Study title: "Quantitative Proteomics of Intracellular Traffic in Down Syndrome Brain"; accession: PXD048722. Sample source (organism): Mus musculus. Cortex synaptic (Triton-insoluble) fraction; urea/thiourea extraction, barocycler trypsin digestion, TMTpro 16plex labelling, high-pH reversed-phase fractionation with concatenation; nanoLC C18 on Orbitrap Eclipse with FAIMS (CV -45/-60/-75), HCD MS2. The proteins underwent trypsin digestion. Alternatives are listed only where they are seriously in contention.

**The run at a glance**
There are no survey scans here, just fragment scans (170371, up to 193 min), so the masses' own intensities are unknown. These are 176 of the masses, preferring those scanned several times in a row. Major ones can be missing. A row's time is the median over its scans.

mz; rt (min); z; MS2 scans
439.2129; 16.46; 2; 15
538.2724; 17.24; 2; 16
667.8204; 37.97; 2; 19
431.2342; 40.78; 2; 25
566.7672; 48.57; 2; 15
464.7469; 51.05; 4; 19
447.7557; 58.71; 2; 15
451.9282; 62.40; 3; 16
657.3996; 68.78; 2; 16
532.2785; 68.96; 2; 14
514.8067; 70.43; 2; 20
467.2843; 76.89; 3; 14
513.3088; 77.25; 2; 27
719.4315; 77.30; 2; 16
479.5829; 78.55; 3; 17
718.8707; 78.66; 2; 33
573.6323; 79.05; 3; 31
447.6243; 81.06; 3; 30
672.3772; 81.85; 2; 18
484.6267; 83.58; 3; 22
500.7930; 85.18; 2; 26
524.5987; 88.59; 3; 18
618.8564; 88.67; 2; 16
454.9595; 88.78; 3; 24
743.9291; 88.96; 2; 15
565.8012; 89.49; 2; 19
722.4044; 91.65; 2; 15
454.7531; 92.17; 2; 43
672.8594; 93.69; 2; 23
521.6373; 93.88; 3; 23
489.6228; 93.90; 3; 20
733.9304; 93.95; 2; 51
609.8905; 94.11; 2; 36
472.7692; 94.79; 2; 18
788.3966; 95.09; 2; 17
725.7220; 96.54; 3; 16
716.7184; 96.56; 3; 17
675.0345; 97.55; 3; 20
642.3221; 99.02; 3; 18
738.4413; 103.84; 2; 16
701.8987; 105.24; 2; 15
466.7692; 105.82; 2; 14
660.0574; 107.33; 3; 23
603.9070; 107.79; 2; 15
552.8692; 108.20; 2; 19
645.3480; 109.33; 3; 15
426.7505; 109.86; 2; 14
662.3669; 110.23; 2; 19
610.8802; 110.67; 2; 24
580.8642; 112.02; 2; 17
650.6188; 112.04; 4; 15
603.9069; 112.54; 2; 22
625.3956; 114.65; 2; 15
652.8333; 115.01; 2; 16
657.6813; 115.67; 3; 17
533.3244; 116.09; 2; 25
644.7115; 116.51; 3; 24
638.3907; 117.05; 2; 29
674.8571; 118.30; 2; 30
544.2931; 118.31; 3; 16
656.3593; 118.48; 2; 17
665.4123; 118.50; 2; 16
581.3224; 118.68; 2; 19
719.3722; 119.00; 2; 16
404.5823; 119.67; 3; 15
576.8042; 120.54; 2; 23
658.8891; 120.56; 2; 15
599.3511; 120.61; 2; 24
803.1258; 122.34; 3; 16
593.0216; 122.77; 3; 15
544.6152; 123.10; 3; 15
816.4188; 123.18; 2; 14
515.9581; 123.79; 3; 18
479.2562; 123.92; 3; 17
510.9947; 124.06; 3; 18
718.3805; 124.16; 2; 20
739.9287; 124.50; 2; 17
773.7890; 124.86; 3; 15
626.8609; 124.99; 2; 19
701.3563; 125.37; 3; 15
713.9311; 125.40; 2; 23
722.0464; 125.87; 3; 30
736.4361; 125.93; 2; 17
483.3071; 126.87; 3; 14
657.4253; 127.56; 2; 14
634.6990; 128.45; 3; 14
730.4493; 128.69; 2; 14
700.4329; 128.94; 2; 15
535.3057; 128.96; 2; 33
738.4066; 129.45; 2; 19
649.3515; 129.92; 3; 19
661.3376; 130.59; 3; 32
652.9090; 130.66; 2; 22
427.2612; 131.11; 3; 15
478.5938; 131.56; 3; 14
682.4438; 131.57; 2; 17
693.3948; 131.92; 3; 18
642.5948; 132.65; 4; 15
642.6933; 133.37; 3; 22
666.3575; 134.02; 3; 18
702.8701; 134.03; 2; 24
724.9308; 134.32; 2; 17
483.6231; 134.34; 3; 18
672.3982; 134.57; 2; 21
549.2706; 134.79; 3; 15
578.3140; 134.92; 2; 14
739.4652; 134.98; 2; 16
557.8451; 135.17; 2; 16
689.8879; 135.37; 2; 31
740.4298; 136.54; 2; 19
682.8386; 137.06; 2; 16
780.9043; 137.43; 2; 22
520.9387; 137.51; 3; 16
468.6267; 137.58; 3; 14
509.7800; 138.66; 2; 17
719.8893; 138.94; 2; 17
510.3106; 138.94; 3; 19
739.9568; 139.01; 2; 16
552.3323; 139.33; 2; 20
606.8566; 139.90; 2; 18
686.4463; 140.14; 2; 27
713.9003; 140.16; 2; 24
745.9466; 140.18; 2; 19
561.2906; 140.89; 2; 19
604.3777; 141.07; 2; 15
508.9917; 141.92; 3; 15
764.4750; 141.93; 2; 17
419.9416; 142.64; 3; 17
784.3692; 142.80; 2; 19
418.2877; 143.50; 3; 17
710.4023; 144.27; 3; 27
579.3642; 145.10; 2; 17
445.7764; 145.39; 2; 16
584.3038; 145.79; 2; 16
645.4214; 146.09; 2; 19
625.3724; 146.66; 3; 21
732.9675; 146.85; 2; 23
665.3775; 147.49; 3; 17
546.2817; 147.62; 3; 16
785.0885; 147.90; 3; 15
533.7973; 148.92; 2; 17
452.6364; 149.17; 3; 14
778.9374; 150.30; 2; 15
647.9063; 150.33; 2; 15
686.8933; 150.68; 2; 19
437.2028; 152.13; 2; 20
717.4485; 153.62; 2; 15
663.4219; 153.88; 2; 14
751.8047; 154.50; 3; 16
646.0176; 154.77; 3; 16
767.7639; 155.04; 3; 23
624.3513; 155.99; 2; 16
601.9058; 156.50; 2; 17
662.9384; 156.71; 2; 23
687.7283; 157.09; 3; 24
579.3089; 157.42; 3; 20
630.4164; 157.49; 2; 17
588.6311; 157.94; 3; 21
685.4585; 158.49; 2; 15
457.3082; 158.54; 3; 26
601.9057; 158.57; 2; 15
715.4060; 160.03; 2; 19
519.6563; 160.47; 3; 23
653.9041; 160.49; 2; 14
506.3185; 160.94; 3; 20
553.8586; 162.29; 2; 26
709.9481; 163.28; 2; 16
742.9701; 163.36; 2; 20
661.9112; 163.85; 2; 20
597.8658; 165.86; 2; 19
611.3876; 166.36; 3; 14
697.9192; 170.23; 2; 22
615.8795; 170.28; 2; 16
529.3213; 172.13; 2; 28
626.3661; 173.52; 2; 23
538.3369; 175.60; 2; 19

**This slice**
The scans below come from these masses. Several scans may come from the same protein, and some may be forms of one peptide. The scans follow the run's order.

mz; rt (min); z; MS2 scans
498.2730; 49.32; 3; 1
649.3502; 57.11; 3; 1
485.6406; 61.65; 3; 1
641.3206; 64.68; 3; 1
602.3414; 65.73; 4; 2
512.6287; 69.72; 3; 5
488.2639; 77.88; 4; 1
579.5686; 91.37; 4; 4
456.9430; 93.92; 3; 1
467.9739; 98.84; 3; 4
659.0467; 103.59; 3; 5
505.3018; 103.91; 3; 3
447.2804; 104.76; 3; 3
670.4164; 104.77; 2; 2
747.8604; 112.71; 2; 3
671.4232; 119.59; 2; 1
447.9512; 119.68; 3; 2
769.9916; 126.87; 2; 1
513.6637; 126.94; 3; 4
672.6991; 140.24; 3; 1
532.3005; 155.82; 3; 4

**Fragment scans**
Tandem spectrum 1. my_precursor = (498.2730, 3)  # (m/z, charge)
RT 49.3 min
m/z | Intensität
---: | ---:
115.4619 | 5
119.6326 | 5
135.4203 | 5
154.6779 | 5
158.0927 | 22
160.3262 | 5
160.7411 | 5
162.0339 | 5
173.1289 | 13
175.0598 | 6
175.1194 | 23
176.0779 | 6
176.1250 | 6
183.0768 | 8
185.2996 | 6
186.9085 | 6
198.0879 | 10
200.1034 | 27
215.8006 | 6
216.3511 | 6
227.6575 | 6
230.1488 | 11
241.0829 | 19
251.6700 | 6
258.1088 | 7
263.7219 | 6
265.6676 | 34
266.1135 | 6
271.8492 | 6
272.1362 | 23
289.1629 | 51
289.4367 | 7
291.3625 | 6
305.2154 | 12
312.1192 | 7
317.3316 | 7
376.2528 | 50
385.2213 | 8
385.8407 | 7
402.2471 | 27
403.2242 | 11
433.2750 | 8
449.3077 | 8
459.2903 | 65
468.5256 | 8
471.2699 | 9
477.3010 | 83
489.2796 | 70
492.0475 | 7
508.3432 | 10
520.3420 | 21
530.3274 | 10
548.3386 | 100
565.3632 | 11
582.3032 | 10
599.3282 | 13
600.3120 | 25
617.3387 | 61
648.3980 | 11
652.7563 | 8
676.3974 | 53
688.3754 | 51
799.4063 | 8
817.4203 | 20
Marked peaks:
mz,ion
175.1194,y1
289.1629,y3
402.2471,y4
489.2796,y5
617.3387,y6
688.3754,y7
817.4203,y8
376.2528,b1
477.3010,b2
548.3386,b3
676.3974,b4
158.0927,y1-NH3
272.1362,y3-NH3
385.2213,y4-NH3
471.2699,y5-H2O
599.3282,y6-H2O
600.3120,y6-NH3
799.4063,y8-H2O
459.2903,b2-H2O
530.3274,b3-H2O
449.3077,a2
520.3420,a3
648.3980,a4
200.1034,internal AQ
258.1088,internal QE
305.2154,tag ion
176.1250,y1 iso1
Top hit: [TMTpro]-ATAQEAQSLGGR
Confidence: firm
Protein: Dehydrogenase/reductase SDR family member 1 (Dhrs1, Q99L04)

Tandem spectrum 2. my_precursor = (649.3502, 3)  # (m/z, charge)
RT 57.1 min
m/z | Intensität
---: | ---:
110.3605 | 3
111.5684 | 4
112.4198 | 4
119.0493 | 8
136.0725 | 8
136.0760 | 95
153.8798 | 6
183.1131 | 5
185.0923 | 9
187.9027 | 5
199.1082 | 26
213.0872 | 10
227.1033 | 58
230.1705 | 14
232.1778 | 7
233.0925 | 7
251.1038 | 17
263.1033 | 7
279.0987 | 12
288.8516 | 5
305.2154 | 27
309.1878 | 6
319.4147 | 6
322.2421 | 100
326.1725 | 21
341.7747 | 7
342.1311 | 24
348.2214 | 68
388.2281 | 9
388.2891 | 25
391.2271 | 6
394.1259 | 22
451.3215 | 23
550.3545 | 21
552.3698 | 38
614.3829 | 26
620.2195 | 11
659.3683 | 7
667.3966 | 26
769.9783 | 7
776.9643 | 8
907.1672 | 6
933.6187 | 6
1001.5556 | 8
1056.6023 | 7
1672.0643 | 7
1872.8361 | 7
Marked peaks:
mz,ion
451.3215,y1
552.3698,y2
667.3966,y3
550.3545,y4^2
614.3829,y5^2
776.9643,y8^2
279.0987,b2
394.1259,b3
620.2195,b5
251.1038,a2
326.1725,internal PEV
342.1311,internal DPE
1001.5556,internal PEVQK[TMTpro]D
136.0760,imm(Y)
305.2154,tag ion
Top hit: YDDPEVQK[TMTpro]DTK[TMTpro]
Confidence: firm
Protein: Stress-70 protein, mitochondrial (Hspa9, P38647)

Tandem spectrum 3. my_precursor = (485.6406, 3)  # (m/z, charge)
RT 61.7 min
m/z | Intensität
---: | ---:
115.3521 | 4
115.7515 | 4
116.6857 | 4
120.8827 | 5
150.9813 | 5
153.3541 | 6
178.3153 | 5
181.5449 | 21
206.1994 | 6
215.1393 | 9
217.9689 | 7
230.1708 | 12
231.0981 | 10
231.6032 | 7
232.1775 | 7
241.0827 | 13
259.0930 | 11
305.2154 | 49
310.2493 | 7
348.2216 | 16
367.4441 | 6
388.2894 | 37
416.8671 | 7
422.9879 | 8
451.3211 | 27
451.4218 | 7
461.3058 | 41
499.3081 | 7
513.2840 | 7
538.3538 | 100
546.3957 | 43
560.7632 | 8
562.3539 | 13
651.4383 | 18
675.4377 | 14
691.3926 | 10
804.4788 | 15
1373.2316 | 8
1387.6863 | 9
Marked peaks:
mz,ion
451.3211,y1
538.3538,y2
651.4383,y3
546.3957,b2
675.4377,b3
804.4788,b4
691.3926,internal K[TMTpro]EE
305.2154,tag ion
Top hit: LK[TMTpro]EEISK[TMTpro]
Confidence: firm
Protein: Stress-70 protein, mitochondrial (Hspa9, P38647)

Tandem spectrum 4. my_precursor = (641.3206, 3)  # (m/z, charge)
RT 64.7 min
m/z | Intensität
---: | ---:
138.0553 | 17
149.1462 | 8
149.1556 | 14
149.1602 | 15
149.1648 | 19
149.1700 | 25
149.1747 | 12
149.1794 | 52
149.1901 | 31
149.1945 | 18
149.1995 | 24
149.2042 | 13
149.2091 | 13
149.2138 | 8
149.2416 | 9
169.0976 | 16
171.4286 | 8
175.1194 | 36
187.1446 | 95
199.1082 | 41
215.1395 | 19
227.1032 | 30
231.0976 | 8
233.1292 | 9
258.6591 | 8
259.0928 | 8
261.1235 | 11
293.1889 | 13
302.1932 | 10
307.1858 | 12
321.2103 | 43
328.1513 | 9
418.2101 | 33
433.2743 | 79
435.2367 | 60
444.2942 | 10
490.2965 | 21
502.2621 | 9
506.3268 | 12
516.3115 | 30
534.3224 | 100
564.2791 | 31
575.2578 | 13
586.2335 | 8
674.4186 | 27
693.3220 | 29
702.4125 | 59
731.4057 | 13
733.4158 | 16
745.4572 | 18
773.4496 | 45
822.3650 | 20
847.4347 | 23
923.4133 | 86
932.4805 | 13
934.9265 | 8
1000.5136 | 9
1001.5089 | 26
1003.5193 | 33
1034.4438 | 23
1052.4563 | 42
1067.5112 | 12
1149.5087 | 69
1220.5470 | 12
Marked peaks:
mz,ion
175.1194,y1
435.2367,y3
564.2791,y4
693.3220,y5
822.3650,y6
923.4133,y7
1052.4563,y8
1149.5087,y9
575.2578,y9^2
1220.5470,y10
433.2743,b1
534.3224,b2
702.4125,b4
773.4496,b5
418.2101,y3-NH3
1034.4438,y8-H2O
516.3115,b2-H2O
506.3268,a2
674.4186,a4
745.4572,a5
169.0976,internal PA
199.1082,internal TP
227.1032,internal PE
231.0976,internal ET
233.1292,internal PY-CO
259.0928,internal EE
261.1235,internal PY
328.1513,internal PET
586.2335,internal PETEE
Top hit: [TMTpro]-QTPAAPETEEEPYR
Confidence: firm
Protein: Metaxin-1 (Mtx1, P47802)

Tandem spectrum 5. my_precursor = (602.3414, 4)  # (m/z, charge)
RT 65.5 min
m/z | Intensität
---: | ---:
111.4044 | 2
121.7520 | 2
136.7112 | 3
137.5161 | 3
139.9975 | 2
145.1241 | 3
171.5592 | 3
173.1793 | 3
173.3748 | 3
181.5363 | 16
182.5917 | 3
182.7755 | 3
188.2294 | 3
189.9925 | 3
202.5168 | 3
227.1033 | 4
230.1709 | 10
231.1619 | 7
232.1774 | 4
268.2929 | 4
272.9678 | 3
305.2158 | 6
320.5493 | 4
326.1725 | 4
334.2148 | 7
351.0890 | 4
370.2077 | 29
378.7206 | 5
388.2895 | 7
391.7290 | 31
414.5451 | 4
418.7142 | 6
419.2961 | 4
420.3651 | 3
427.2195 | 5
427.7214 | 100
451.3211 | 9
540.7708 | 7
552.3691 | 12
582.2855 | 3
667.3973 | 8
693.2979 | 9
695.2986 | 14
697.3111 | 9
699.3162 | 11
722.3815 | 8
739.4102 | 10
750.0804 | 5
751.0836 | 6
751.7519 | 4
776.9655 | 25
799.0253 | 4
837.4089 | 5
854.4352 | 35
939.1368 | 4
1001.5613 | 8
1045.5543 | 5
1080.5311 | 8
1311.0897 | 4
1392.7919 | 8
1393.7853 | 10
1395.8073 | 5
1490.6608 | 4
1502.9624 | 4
Compared with scan 2, the neutral mass is about 460.31 Da heavier. Shared peaks include scan 2's y1, y2, y3 and y8^2. Moved by the same mass: scan 2's b2 to 739.4102 (b3 here), b3 to 854.4352 (b4 here), b5 to 1080.5311 (b6 here).
Marked peaks:
mz,ion
451.3211,y1
552.3691,y2
667.3973,y3
776.9655,y8^2
231.1619,b1^2
739.4102,b3
370.2077,b3^2
854.4352,b4
427.7214,b4^2
1080.5311,b6
540.7708,b6^2
722.3815,b3-NH3
837.4089,b4-NH3
418.7142,b4-H2O^2
227.1033,internal PE
326.1725,internal PEV
1001.5613,internal PEVQK[TMTpro]D
305.2158,tag ion
Top hit: [TMTpro]-RYDDPEVQK[TMTpro]DTK[TMTpro]
Confidence: firm
Protein: Stress-70 protein, mitochondrial (Hspa9, P38647)

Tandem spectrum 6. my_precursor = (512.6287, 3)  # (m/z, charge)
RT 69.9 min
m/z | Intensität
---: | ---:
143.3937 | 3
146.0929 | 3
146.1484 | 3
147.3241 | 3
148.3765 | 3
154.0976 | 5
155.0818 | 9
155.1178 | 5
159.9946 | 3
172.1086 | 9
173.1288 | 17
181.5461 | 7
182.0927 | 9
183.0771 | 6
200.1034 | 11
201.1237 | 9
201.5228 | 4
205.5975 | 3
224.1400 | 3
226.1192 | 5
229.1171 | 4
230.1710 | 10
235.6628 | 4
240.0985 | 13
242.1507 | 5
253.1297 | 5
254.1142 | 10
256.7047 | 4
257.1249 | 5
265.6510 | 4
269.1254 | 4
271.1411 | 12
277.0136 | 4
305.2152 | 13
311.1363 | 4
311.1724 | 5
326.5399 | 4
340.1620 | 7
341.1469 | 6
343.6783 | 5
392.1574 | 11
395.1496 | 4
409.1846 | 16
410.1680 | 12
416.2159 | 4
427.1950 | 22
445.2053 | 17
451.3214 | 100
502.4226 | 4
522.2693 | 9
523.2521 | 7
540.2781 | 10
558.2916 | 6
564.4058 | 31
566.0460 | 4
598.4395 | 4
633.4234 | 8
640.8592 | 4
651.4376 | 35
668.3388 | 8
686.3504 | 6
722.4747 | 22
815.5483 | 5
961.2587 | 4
Marked peaks:
mz,ion
451.3214,y1
564.4058,y2
651.4376,y3
722.4747,y4
200.1034,b2
271.1411,b3
445.2053,b5
558.2916,b6
686.3504,b7
633.4234,y3-H2O
182.0927,b2-H2O
183.0771,b2-NH3
253.1297,b3-H2O
254.1142,b3-NH3
340.1620,b4-H2O
341.1469,b4-NH3
427.1950,b5-H2O
540.2781,b6-H2O
668.3388,b7-H2O
172.1086,a2
173.1288,internal SL-CO
201.1237,internal SL
242.1507,internal LQ
257.1249,internal QQ
416.2159,internal SSLQ
305.2152,tag ion
Top hit: QAASSLQQASLK[TMTpro]
Confidence: firm
Protein: Stress-70 protein, mitochondrial (Hspa9, P38647)

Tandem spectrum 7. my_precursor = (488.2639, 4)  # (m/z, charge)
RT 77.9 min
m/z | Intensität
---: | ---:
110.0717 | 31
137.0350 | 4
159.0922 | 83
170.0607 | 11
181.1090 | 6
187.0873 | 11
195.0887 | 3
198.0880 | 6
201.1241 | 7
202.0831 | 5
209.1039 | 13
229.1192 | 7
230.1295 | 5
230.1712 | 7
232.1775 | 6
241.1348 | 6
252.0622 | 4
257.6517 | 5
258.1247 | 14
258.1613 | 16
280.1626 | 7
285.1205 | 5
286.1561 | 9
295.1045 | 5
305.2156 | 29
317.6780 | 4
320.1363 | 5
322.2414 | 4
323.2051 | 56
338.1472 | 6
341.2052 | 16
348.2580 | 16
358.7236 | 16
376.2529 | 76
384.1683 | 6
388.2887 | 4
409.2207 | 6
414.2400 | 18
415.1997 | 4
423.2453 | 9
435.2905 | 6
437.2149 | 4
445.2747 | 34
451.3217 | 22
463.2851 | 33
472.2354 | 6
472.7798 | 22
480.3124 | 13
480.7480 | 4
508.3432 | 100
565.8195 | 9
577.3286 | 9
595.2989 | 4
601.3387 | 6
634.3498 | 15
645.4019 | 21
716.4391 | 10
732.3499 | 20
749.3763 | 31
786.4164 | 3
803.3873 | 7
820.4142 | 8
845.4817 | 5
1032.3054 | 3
Marked peaks:
mz,ion
451.3217,y1
508.3432,y2
645.4019,y3
323.2051,y3^2
716.4391,y4
358.7236,y4^2
845.4817,y5
423.2453,y5^2
472.7798,y6^2
565.8195,y7^2
601.3387,y8^2
376.2529,b1
463.2851,b2
577.3286,b3
634.3498,b4
749.3763,b5
820.4142,b6
414.2400,y5-H2O^2
445.2747,b2-H2O
732.3499,b5-NH3
803.3873,b6-NH3
348.2580,a1
435.2905,a2
181.1090,internal AH-CO
195.0887,internal HG
201.1241,internal VE-CO
202.0831,internal SN
209.1039,internal AH
229.1192,internal VE
230.1295,internal AW-CO
258.1247,internal AW
258.1613,internal WV-CO
286.1561,internal WV
320.1363,internal EAH-H2O
338.1472,internal EAH
415.1997,internal WVE
437.2149,internal VEAH
110.0717,imm(H)
159.0922,imm(W)
305.2156,tag ion
Top hit: [TMTpro]-ASNGDAWVEAHGK[TMTpro]
Confidence: firm
Protein: Stress-70 protein, mitochondrial (Hspa9, P38647)

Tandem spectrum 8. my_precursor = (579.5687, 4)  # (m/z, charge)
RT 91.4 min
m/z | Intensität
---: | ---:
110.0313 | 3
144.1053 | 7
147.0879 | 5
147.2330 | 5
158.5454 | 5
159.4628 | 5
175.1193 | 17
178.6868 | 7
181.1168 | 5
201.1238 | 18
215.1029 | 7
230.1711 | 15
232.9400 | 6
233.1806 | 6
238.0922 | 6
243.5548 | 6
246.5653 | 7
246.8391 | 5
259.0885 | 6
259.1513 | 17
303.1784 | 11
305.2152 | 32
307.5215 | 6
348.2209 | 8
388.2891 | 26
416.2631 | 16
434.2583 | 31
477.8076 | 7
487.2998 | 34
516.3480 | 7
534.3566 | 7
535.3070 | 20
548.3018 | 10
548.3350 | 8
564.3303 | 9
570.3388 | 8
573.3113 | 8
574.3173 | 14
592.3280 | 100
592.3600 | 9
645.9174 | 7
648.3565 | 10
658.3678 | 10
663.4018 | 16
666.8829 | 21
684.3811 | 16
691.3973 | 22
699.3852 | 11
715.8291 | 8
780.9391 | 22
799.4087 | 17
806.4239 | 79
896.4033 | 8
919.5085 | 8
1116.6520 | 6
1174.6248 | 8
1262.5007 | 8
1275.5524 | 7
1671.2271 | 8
Marked peaks:
mz,ion
175.1193,y1
303.1784,y2
416.2631,y3
487.2998,y4
648.3565,y8^2
434.2583,b1
535.3070,b2
592.3280,b3
691.3973,b4
806.4239,b5
919.5085,b6
570.3388,y5-CH4SO
684.3811,y6-CH4SO
799.4087,y7-CH4SO
574.3173,b3-H2O
564.3303,a3
663.4018,a4
215.1029,internal VD
516.3480,internal TK[TMTpro]-H2O
534.3566,internal TK[TMTpro]
548.3350,internal K[TMTpro]D
305.2152,tag ion
Top hit: [TMTpro]-ETGVDLTK[TMTpro]DNM[Oxidation]ALQR
Confidence: firm
Protein: Stress-70 protein, mitochondrial (Hspa9, P38647)

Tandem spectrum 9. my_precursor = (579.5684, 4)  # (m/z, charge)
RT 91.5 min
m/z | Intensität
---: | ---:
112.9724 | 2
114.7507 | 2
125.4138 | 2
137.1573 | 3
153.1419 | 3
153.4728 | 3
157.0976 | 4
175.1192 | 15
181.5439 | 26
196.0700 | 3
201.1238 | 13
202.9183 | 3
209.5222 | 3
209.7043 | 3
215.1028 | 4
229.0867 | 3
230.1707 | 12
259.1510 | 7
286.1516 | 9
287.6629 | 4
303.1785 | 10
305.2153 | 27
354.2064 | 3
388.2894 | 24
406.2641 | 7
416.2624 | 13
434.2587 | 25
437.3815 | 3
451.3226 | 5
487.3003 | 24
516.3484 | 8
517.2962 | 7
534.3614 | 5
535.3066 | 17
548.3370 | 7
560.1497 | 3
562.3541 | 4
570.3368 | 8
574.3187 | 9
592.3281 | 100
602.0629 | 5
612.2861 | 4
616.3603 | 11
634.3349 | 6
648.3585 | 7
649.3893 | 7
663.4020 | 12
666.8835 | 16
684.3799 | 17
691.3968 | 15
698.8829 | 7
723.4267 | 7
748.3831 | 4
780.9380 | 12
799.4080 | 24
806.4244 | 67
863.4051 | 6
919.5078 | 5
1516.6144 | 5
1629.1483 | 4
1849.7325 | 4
The same precursor as scan 8 and at about the same time. Shared peaks include that scan's b4, b5, b6, y1, y2, y3, y4 and y8^2.
Marked peaks:
mz,ion
175.1192,y1
303.1785,y2
416.2624,y3
487.3003,y4
634.3349,y5
748.3831,y6
863.4051,y7
648.3585,y8^2
698.8829,y9^2
434.2587,b1
535.3066,b2
592.3281,b3
691.3968,b4
806.4244,b5
919.5078,b6
286.1516,y2-NH3
570.3368,y5-CH4SO
684.3799,y6-CH4SO
799.4080,y7-CH4SO
616.3603,y8-CH4SO^2
666.8835,y9-CH4SO^2
517.2962,b2-H2O
574.3187,b3-H2O
406.2641,a1
663.4020,a4
157.0976,internal GV
215.1028,internal VD
516.3484,internal TK[TMTpro]-H2O
534.3614,internal TK[TMTpro]
548.3370,internal K[TMTpro]D
649.3893,internal TK[TMTpro]D
305.2153,tag ion
Top hit: [TMTpro]-ETGVDLTK[TMTpro]DNM[Oxidation]ALQR
Confidence: firm
Protein: Stress-70 protein, mitochondrial (Hspa9, P38647)

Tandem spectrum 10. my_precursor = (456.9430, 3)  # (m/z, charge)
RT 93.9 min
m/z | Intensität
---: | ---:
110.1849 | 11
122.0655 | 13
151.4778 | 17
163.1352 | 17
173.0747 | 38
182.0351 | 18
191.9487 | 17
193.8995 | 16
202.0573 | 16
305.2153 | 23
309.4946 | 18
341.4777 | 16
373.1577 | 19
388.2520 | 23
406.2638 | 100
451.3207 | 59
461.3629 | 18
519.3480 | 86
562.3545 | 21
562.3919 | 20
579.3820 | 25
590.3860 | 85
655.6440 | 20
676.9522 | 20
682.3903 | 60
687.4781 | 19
Marked peaks:
mz,ion
451.3207,y1
579.3820,y2
682.3903,y3
406.2638,b1
519.3480,b2
590.3860,b3
562.3545,y2-NH3
562.3919,a3
305.2153,tag ion
Top hit: [TMTpro]-TIAPCQK[TMTpro]
Confidence: firm
Protein: Stress-70 protein, mitochondrial (Hspa9, P38647)

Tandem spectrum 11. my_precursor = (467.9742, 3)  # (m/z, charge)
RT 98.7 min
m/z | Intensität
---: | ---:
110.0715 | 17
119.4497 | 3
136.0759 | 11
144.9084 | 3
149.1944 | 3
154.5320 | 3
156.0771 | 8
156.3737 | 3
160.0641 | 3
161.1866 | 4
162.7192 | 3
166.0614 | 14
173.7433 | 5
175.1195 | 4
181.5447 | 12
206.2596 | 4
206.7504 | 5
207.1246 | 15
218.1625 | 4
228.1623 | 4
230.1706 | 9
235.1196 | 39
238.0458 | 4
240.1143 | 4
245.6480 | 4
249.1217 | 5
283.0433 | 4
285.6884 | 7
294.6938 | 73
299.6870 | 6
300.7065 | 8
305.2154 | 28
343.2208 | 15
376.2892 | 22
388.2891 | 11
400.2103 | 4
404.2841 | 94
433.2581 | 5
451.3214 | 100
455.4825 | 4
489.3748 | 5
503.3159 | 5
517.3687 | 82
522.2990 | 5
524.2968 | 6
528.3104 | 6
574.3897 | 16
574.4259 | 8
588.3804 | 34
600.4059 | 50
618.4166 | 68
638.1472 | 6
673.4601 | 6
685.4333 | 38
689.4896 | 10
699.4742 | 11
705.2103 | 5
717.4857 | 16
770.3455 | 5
Marked peaks:
mz,ion
451.3214,y1
588.3804,y2
294.6938,y2^2
685.4333,y3
343.2208,y3^2
404.2841,b1
517.3687,b2
618.4166,b3
717.4857,b4
600.4059,b3-H2O
699.4742,b4-H2O
376.2892,a1
489.3748,a2
689.4896,a4
207.1246,internal PH-CO
235.1196,internal PH
110.0715,imm(H)
305.2154,tag ion
Top hit: [TMTpro]-VITVPHK[TMTpro]
Confidence: firm
Protein: a variant or close relative of Metaxin-1 (Mtx1, P47802)

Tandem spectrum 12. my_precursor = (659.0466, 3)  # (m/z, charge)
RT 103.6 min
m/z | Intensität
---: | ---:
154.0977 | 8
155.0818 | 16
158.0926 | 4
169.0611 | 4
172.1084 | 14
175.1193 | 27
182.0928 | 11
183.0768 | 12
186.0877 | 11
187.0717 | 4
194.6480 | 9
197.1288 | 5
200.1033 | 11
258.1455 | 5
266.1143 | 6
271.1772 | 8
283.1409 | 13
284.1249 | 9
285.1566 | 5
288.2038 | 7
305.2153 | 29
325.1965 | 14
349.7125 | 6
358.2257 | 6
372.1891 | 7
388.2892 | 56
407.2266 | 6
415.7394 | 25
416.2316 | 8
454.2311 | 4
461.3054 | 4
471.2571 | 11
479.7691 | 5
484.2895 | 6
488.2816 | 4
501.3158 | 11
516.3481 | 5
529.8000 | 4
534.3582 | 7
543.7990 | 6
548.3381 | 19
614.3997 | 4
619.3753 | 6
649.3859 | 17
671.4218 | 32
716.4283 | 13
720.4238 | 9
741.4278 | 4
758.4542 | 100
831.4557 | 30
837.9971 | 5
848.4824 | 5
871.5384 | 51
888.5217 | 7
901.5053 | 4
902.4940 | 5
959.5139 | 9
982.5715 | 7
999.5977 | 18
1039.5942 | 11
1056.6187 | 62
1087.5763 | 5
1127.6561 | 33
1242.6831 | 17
Marked peaks:
mz,ion
175.1193,y1
288.2038,y2
501.3158,y4
614.3997,y5
671.4218,y6
758.4542,y7
871.5384,y8
999.5977,y9
1056.6187,y10
1127.6561,y11
1242.6831,y12
837.9971,y13^2
888.5217,y14^2
200.1033,b2
848.4824,b5
158.0926,y1-NH3
271.1772,y2-NH3
484.2895,y4-NH3
741.4278,y7-NH3
982.5715,y9-NH3
1039.5942,y10-NH3
182.0928,b2-H2O
183.0768,b2-NH3
283.1409,b3-H2O
284.1249,b3-NH3
716.4283,b4-NH3
358.2257,b4-H2O^2
831.4557,b5-NH3
415.7394,b5-H2O^2
416.2316,b5-NH3^2
901.5053,b6-H2O
902.4940,b6-NH3
959.5139,b7-NH3
479.7691,b7-H2O^2
1087.5763,b8-NH3
543.7990,b8-H2O^2
172.1084,a2
186.0877,internal GQ
187.0717,internal DA
258.1455,internal ISG
285.1566,internal GLN
372.1891,internal SGLN
516.3481,internal TK[TMTpro]-H2O
534.3582,internal TK[TMTpro]
548.3381,internal K[TMTpro]D
619.3753,internal K[TMTpro]DA
649.3859,internal TK[TMTpro]D
720.4238,internal ATK[TMTpro]D
305.2153,tag ion
Top hit: QATK[TMTpro]DAGQISGLNVLR
Confidence: firm
Protein: Stress-70 protein, mitochondrial (Hspa9, P38647)

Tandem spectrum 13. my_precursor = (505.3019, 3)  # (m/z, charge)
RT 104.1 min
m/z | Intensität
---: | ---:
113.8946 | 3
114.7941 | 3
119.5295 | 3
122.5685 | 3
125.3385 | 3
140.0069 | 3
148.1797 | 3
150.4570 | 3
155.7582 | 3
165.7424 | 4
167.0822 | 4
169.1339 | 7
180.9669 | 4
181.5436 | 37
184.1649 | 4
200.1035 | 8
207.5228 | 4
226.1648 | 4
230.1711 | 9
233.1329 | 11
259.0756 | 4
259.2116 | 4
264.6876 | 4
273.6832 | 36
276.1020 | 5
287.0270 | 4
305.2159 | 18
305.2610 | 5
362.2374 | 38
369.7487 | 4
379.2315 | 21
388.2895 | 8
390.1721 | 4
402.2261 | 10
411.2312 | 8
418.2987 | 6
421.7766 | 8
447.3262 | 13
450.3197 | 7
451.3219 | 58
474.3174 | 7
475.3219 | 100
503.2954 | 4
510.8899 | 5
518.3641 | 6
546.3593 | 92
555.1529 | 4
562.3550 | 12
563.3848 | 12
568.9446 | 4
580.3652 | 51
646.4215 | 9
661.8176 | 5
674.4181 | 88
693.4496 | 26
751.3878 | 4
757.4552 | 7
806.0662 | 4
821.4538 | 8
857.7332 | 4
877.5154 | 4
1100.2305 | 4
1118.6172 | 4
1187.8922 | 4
Marked peaks:
mz,ion
451.3219,y1
226.1648,y1^2
580.3652,y2
693.4496,y3
362.2374,b1
475.3219,b2
546.3593,b3
674.4181,b4
821.4538,b5
562.3550,y2-H2O
447.3262,a2
518.3641,a3
646.4215,a4
757.4552,precursor^2
200.1035,internal AQ
276.1020,internal QM[Oxidation]
390.1721,internal M[Oxidation]LE
305.2159,tag ion
Top hit: [TMTpro]-GIAQM[Oxidation]LEK[TMTpro]
Confidence: firm
Protein: Casein kinase II subunit beta (Csnk2b, P67871)

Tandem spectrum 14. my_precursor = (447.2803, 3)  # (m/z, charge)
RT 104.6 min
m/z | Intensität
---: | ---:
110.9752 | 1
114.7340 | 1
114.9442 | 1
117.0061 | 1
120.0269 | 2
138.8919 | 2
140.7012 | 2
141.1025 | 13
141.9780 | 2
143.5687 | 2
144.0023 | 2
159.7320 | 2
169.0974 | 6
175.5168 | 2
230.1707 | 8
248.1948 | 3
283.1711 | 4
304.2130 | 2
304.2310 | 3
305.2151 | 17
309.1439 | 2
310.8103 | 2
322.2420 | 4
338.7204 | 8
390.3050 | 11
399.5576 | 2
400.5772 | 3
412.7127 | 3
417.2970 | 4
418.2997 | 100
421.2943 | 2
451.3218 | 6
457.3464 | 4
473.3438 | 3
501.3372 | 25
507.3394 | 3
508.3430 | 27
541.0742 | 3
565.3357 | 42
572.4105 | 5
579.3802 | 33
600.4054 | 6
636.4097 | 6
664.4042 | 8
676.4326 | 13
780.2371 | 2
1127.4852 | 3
Marked peaks:
mz,ion
451.3218,y1
508.3430,y2
579.3802,y3
676.4326,y4
338.7204,y4^2
418.2997,b1
565.3357,b2
664.4042,b3
501.3372,b2-CH4SO
600.4054,b3-CH4SO
390.3050,a1
636.4097,a3
141.1025,internal PA-CO
169.0974,internal PA
305.2151,tag ion
Top hit: [TMTpro]-LM[Oxidation]VPAGK[TMTpro]
Confidence: firm
Protein: Dehydrogenase/reductase SDR family member 1 (Dhrs1, Q99L04)

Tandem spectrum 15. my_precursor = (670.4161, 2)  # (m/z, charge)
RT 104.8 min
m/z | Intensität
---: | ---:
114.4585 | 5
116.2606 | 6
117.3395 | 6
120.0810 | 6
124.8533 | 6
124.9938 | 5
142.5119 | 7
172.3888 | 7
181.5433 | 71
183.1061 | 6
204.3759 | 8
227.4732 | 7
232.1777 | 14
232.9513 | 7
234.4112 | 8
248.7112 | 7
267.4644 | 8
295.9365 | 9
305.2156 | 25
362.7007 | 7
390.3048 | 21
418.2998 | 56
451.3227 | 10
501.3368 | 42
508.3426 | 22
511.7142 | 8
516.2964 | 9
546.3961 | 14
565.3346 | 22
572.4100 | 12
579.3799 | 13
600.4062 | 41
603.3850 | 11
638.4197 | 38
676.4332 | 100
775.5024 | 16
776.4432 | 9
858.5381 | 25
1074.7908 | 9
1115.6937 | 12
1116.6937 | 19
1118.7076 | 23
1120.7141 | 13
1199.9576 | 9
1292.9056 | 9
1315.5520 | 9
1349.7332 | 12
The same neutral mass as scan 14, at another charge and at about the same time. Shared peaks include that scan's b1, b2, y1, y2, y3 and y4.
Marked peaks:
mz,ion
451.3227,y1
508.3426,y2
579.3799,y3
676.4332,y4
775.5024,y5
418.2998,b1
565.3346,b2
858.5381,y6-CH4SO
501.3368,b2-CH4SO
600.4062,b3-CH4SO
390.3048,a1
638.4197,precursor-CH4SO^2
305.2156,tag ion
Top hit: [TMTpro]-LM[Oxidation]VPAGK[TMTpro]
Confidence: firm
Protein: Dehydrogenase/reductase SDR family member 1 (Dhrs1, Q99L04)

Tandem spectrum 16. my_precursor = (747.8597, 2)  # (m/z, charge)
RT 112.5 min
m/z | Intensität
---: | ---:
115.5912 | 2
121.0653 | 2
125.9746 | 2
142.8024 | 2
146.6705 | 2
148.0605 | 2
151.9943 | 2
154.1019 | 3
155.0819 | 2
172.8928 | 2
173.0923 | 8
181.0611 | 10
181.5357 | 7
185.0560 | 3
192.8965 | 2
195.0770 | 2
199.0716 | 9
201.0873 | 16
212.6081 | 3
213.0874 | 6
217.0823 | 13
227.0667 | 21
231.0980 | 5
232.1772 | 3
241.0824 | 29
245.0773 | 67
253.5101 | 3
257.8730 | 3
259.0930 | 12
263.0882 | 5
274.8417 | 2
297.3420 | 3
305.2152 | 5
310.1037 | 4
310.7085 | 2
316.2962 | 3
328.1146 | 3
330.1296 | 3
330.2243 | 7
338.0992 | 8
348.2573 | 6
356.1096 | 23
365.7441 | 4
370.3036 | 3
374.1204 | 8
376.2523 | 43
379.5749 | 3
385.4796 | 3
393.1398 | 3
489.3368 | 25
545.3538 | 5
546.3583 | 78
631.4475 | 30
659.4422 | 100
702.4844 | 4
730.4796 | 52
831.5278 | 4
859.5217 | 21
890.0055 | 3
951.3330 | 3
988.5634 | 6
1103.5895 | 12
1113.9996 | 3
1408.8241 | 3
Marked peaks:
mz,ion
263.0882,y2
376.2523,b1
489.3368,b2
546.3583,b3
659.4422,b4
730.4796,b5
859.5217,b6
988.5634,b7
1103.5895,b8
245.0773,y2-H2O
374.1204,y3-H2O
348.2573,a1
631.4475,a4
702.4844,a5
831.5278,a6
173.0923,internal AE-CO
201.0873,internal AE
231.0980,internal EE-CO
241.0824,internal EE-H2O
259.0930,internal EE
330.1296,internal AEE
305.2152,tag ion
Top hit: [TMTpro]-ALGLAEEDEED
Confidence: firm
Protein: Metaxin-1 (Mtx1, P47802)

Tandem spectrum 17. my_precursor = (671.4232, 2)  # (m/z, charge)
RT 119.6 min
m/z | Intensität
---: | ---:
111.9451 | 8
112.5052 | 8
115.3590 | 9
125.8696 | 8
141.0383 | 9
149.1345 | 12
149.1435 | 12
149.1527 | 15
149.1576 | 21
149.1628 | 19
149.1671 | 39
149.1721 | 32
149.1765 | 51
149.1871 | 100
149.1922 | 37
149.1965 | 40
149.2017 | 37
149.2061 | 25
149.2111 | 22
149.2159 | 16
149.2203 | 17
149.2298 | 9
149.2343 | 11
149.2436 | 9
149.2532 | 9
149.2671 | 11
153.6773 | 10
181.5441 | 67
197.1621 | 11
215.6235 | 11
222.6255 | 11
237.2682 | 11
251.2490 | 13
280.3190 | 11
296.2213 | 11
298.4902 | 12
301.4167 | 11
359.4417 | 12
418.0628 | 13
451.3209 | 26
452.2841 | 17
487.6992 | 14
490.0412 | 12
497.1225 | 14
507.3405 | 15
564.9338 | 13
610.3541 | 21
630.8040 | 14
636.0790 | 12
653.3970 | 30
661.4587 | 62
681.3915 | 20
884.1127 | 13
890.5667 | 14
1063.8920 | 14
Marked peaks:
mz,ion
451.3209,y1
661.4587,y3
890.5667,y6
452.2841,b1
610.3541,b3
681.3915,b4
653.3970,a4
Top hit: [TMTpro]-FTGAPLK[TMTpro]
Confidence: fair
Protein: Metaxin-1 (Mtx1, P47802), if the peptide is right

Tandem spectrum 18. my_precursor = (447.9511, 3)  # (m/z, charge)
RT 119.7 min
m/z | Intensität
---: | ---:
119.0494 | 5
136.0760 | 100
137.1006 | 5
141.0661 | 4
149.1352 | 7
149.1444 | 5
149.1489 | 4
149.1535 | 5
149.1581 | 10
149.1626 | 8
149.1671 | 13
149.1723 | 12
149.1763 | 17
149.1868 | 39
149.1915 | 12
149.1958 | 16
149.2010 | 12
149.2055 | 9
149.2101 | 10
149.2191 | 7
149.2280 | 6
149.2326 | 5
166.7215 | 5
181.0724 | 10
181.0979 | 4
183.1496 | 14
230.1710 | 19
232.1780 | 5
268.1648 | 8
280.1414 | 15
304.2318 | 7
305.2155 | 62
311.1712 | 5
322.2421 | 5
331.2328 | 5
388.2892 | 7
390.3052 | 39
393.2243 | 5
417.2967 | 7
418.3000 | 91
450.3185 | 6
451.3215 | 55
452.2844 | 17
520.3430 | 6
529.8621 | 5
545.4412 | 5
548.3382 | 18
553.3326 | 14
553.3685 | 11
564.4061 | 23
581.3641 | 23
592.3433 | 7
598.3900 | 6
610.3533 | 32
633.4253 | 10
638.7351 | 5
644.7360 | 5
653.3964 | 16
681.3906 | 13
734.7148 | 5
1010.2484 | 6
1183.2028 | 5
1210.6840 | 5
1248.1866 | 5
Marked peaks:
mz,ion
451.3215,y1
564.4061,y2
331.2328,y3^2
452.2844,b1
553.3326,b2
610.3533,b3
681.3906,b4
592.3433,b3-H2O
653.3964,a4
305.2155,tag ion
Top hit: [TMTpro]-FTGAPLK[TMTpro]
Confidence: firm
Protein: Metaxin-1 (Mtx1, P47802)

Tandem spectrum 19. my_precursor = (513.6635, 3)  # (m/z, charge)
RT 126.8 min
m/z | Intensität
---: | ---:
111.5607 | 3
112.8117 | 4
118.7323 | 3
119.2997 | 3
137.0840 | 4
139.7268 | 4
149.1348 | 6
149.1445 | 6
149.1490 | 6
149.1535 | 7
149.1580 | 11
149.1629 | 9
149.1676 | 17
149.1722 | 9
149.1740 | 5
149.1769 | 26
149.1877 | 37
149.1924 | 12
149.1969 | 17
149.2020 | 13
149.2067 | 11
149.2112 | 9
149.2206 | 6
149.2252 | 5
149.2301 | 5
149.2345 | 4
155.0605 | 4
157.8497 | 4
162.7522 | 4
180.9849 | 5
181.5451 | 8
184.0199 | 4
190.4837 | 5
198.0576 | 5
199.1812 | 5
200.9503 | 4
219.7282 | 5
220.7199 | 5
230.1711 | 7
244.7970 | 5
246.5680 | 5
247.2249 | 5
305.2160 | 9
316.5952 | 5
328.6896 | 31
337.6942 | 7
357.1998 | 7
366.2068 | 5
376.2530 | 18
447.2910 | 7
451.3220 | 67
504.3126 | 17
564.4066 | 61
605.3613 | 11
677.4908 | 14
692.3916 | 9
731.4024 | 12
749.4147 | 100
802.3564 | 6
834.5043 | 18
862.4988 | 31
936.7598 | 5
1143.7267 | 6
Marked peaks:
mz,ion
451.3220,y1
564.4066,y2
677.4908,y3
376.2530,b1
447.2910,b2
504.3126,b3
605.3613,b4
692.3916,b5
749.4147,b6
862.4988,b7
731.4024,b6-H2O
834.5043,a7
305.2160,tag ion
Top hit: [TMTpro]-AAGTSGLILK[TMTpro]
Confidence: firm
Protein: Inositol-trisphosphate 3-kinase A (Itpka, Q8R071)

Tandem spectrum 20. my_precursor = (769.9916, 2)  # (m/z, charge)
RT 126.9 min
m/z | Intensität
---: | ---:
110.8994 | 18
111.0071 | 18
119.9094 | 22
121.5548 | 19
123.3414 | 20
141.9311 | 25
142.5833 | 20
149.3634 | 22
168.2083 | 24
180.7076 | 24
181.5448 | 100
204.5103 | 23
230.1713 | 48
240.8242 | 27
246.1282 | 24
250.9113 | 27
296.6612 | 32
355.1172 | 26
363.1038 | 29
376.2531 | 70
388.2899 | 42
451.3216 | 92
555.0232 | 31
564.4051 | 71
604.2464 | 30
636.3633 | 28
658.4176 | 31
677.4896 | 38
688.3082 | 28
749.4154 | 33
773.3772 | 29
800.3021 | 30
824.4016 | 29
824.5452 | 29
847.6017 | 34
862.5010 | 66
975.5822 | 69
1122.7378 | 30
Same neutral mass as scan 19, in a different charge state and at about the same time. Recurring here: that scan's b1, b6, b7, y1, y2 and y3.
Marked peaks:
mz,ion
451.3216,y1
564.4051,y2
677.4896,y3
847.6017,y5
376.2531,b1
749.4154,b6
862.5010,b7
975.5822,b8
Top hit: [TMTpro]-AAGTSGLILK[TMTpro]
Confidence: firm
Protein: Inositol-trisphosphate 3-kinase A (Itpka, Q8R071)

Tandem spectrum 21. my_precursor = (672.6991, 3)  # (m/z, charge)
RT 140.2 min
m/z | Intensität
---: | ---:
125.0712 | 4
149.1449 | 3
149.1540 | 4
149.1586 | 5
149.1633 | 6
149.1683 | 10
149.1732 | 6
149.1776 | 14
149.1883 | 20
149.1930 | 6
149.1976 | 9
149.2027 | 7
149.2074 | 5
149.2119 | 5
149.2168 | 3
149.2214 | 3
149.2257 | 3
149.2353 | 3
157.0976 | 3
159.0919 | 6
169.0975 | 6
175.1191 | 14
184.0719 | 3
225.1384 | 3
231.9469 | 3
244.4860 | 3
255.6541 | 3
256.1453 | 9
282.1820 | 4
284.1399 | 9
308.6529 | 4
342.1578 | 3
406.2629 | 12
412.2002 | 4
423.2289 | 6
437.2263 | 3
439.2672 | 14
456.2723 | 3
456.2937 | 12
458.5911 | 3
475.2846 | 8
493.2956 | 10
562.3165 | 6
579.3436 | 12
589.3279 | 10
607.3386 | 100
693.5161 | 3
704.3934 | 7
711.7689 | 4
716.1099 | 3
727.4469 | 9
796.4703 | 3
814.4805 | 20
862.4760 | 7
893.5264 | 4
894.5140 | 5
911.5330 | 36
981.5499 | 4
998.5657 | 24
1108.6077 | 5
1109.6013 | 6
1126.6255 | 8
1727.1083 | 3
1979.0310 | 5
Marked peaks:
mz,ion
175.1191,y1
456.2937,y4
727.4469,y7
814.4805,y8
911.5330,y9
456.2723,y9^2
998.5657,y10
1126.6255,y11
406.2629,b1
493.2956,b2
607.3386,b3
704.3934,b4
439.2672,y4-NH3
796.4703,y8-H2O
893.5264,y9-H2O
894.5140,y9-NH3
1108.6077,y11-H2O
1109.6013,y11-NH3
475.2846,b2-H2O
589.3279,b3-H2O
579.3436,a3
169.0975,internal PA
256.1453,internal PW-CO
282.1820,internal LPA
284.1399,internal PW
412.2002,internal PWQ
159.0919,imm(W)
Top hit: [TMTpro]-TSNPWQSPSGTLPALR
Confidence: firm
Protein: Metaxin-1 (Mtx1, P47802)

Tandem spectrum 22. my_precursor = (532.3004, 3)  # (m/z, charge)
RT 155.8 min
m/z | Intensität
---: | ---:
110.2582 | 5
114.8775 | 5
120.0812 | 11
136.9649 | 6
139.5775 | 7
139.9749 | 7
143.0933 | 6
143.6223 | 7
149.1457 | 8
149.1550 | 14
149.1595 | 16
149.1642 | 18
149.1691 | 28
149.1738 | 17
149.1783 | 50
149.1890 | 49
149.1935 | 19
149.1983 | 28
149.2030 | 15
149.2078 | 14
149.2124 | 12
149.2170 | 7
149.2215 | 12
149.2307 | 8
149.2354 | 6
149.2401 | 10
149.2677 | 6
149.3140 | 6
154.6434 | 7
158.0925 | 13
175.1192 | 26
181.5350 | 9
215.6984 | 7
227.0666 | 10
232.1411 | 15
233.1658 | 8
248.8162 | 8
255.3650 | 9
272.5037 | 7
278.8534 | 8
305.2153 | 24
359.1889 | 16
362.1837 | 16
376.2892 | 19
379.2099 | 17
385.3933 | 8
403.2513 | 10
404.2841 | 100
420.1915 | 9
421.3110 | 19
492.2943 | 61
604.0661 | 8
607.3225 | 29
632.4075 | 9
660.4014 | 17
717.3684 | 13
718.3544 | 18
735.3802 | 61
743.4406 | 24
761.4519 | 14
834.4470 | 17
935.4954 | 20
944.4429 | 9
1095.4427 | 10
Marked peaks:
mz,ion
175.1192,y1
232.1411,y2
379.2099,y3
492.2943,y4
607.3225,y5
735.3802,y6
834.4470,y7
935.4954,y8
404.2841,b1
660.4014,b3
761.4519,b4
158.0925,y1-NH3
362.1837,y3-NH3
717.3684,y6-H2O
718.3544,y6-NH3
359.1889,y6-H2O^2
743.4406,b4-H2O
376.2892,a1
632.4075,a3
120.0812,imm(F)
305.2153,tag ion
Top hit: [TMTpro]-VQQTVQDLFGR
Confidence: firm
Protein: Stress-70 protein, mitochondrial (Hspa9, P38647)

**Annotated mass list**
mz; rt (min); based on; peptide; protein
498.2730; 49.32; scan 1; [TMTpro]-ATAQEAQSLGGR; Dhrs1
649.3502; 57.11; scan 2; YDDPEVQK[TMTpro]DTK[TMTpro]; Hspa9
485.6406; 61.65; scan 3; LK[TMTpro]EEISK[TMTpro]; Hspa9
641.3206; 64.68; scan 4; [TMTpro]-QTPAAPETEEEPYR; Mtx1
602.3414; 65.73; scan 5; [TMTpro]-RYDDPEVQK[TMTpro]DTK[TMTpro]; Hspa9
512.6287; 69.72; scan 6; QAASSLQQASLK[TMTpro]; Hspa9
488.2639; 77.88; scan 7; [TMTpro]-ASNGDAWVEAHGK[TMTpro]; Hspa9
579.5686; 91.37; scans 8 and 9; [TMTpro]-ETGVDLTK[TMTpro]DNM[Oxidation]ALQR; Hspa9
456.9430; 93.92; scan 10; [TMTpro]-TIAPCQK[TMTpro]; Hspa9
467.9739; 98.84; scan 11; [TMTpro]-VITVPHK[TMTpro]; a variant or close relative of Mtx1
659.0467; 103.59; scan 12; QATK[TMTpro]DAGQISGLNVLR; Hspa9
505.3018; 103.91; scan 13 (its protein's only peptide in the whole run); [TMTpro]-GIAQM[Oxidation]LEK[TMTpro]; Csnk2b (rests on one peptide)
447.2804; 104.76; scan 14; [TMTpro]-LM[Oxidation]VPAGK[TMTpro]; Dhrs1
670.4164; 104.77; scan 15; [TMTpro]-LM[Oxidation]VPAGK[TMTpro]; Dhrs1
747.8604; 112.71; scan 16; [TMTpro]-ALGLAEEDEED; Mtx1
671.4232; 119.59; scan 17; [TMTpro]-FTGAPLK[TMTpro] (uncertain); Mtx1, if the peptide is right
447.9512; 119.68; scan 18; [TMTpro]-FTGAPLK[TMTpro]; Mtx1
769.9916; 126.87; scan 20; [TMTpro]-AAGTSGLILK[TMTpro]; Itpka
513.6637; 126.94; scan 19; [TMTpro]-AAGTSGLILK[TMTpro]; Itpka
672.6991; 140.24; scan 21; [TMTpro]-TSNPWQSPSGTLPALR; Mtx1
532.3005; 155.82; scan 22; [TMTpro]-VQQTVQDLFGR; Hspa9

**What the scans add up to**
- Scans 1, 14 and 15: 2 peptides of Dehydrogenase/reductase SDR family member 1 (Dhrs1, Q99L04). These scans cover residues 46-57 and 137-143 of its 313 residues.
- Scans 2, 3, 5, 6, 7, 8, 9, 10, 12 and 22: 9 peptides of Stress-70 protein, mitochondrial (Hspa9, P38647). These scans cover residues 127-138, 147-159, 203-218, 293-307, 362-368, 395-405, 611-617 and 635-646 of its 679 residues.
- Scans 4, 11, 16, 18 and 21: 5 peptides of Metaxin-1 (Mtx1, P47802) or of its close relatives. Scan 17 may belong here too.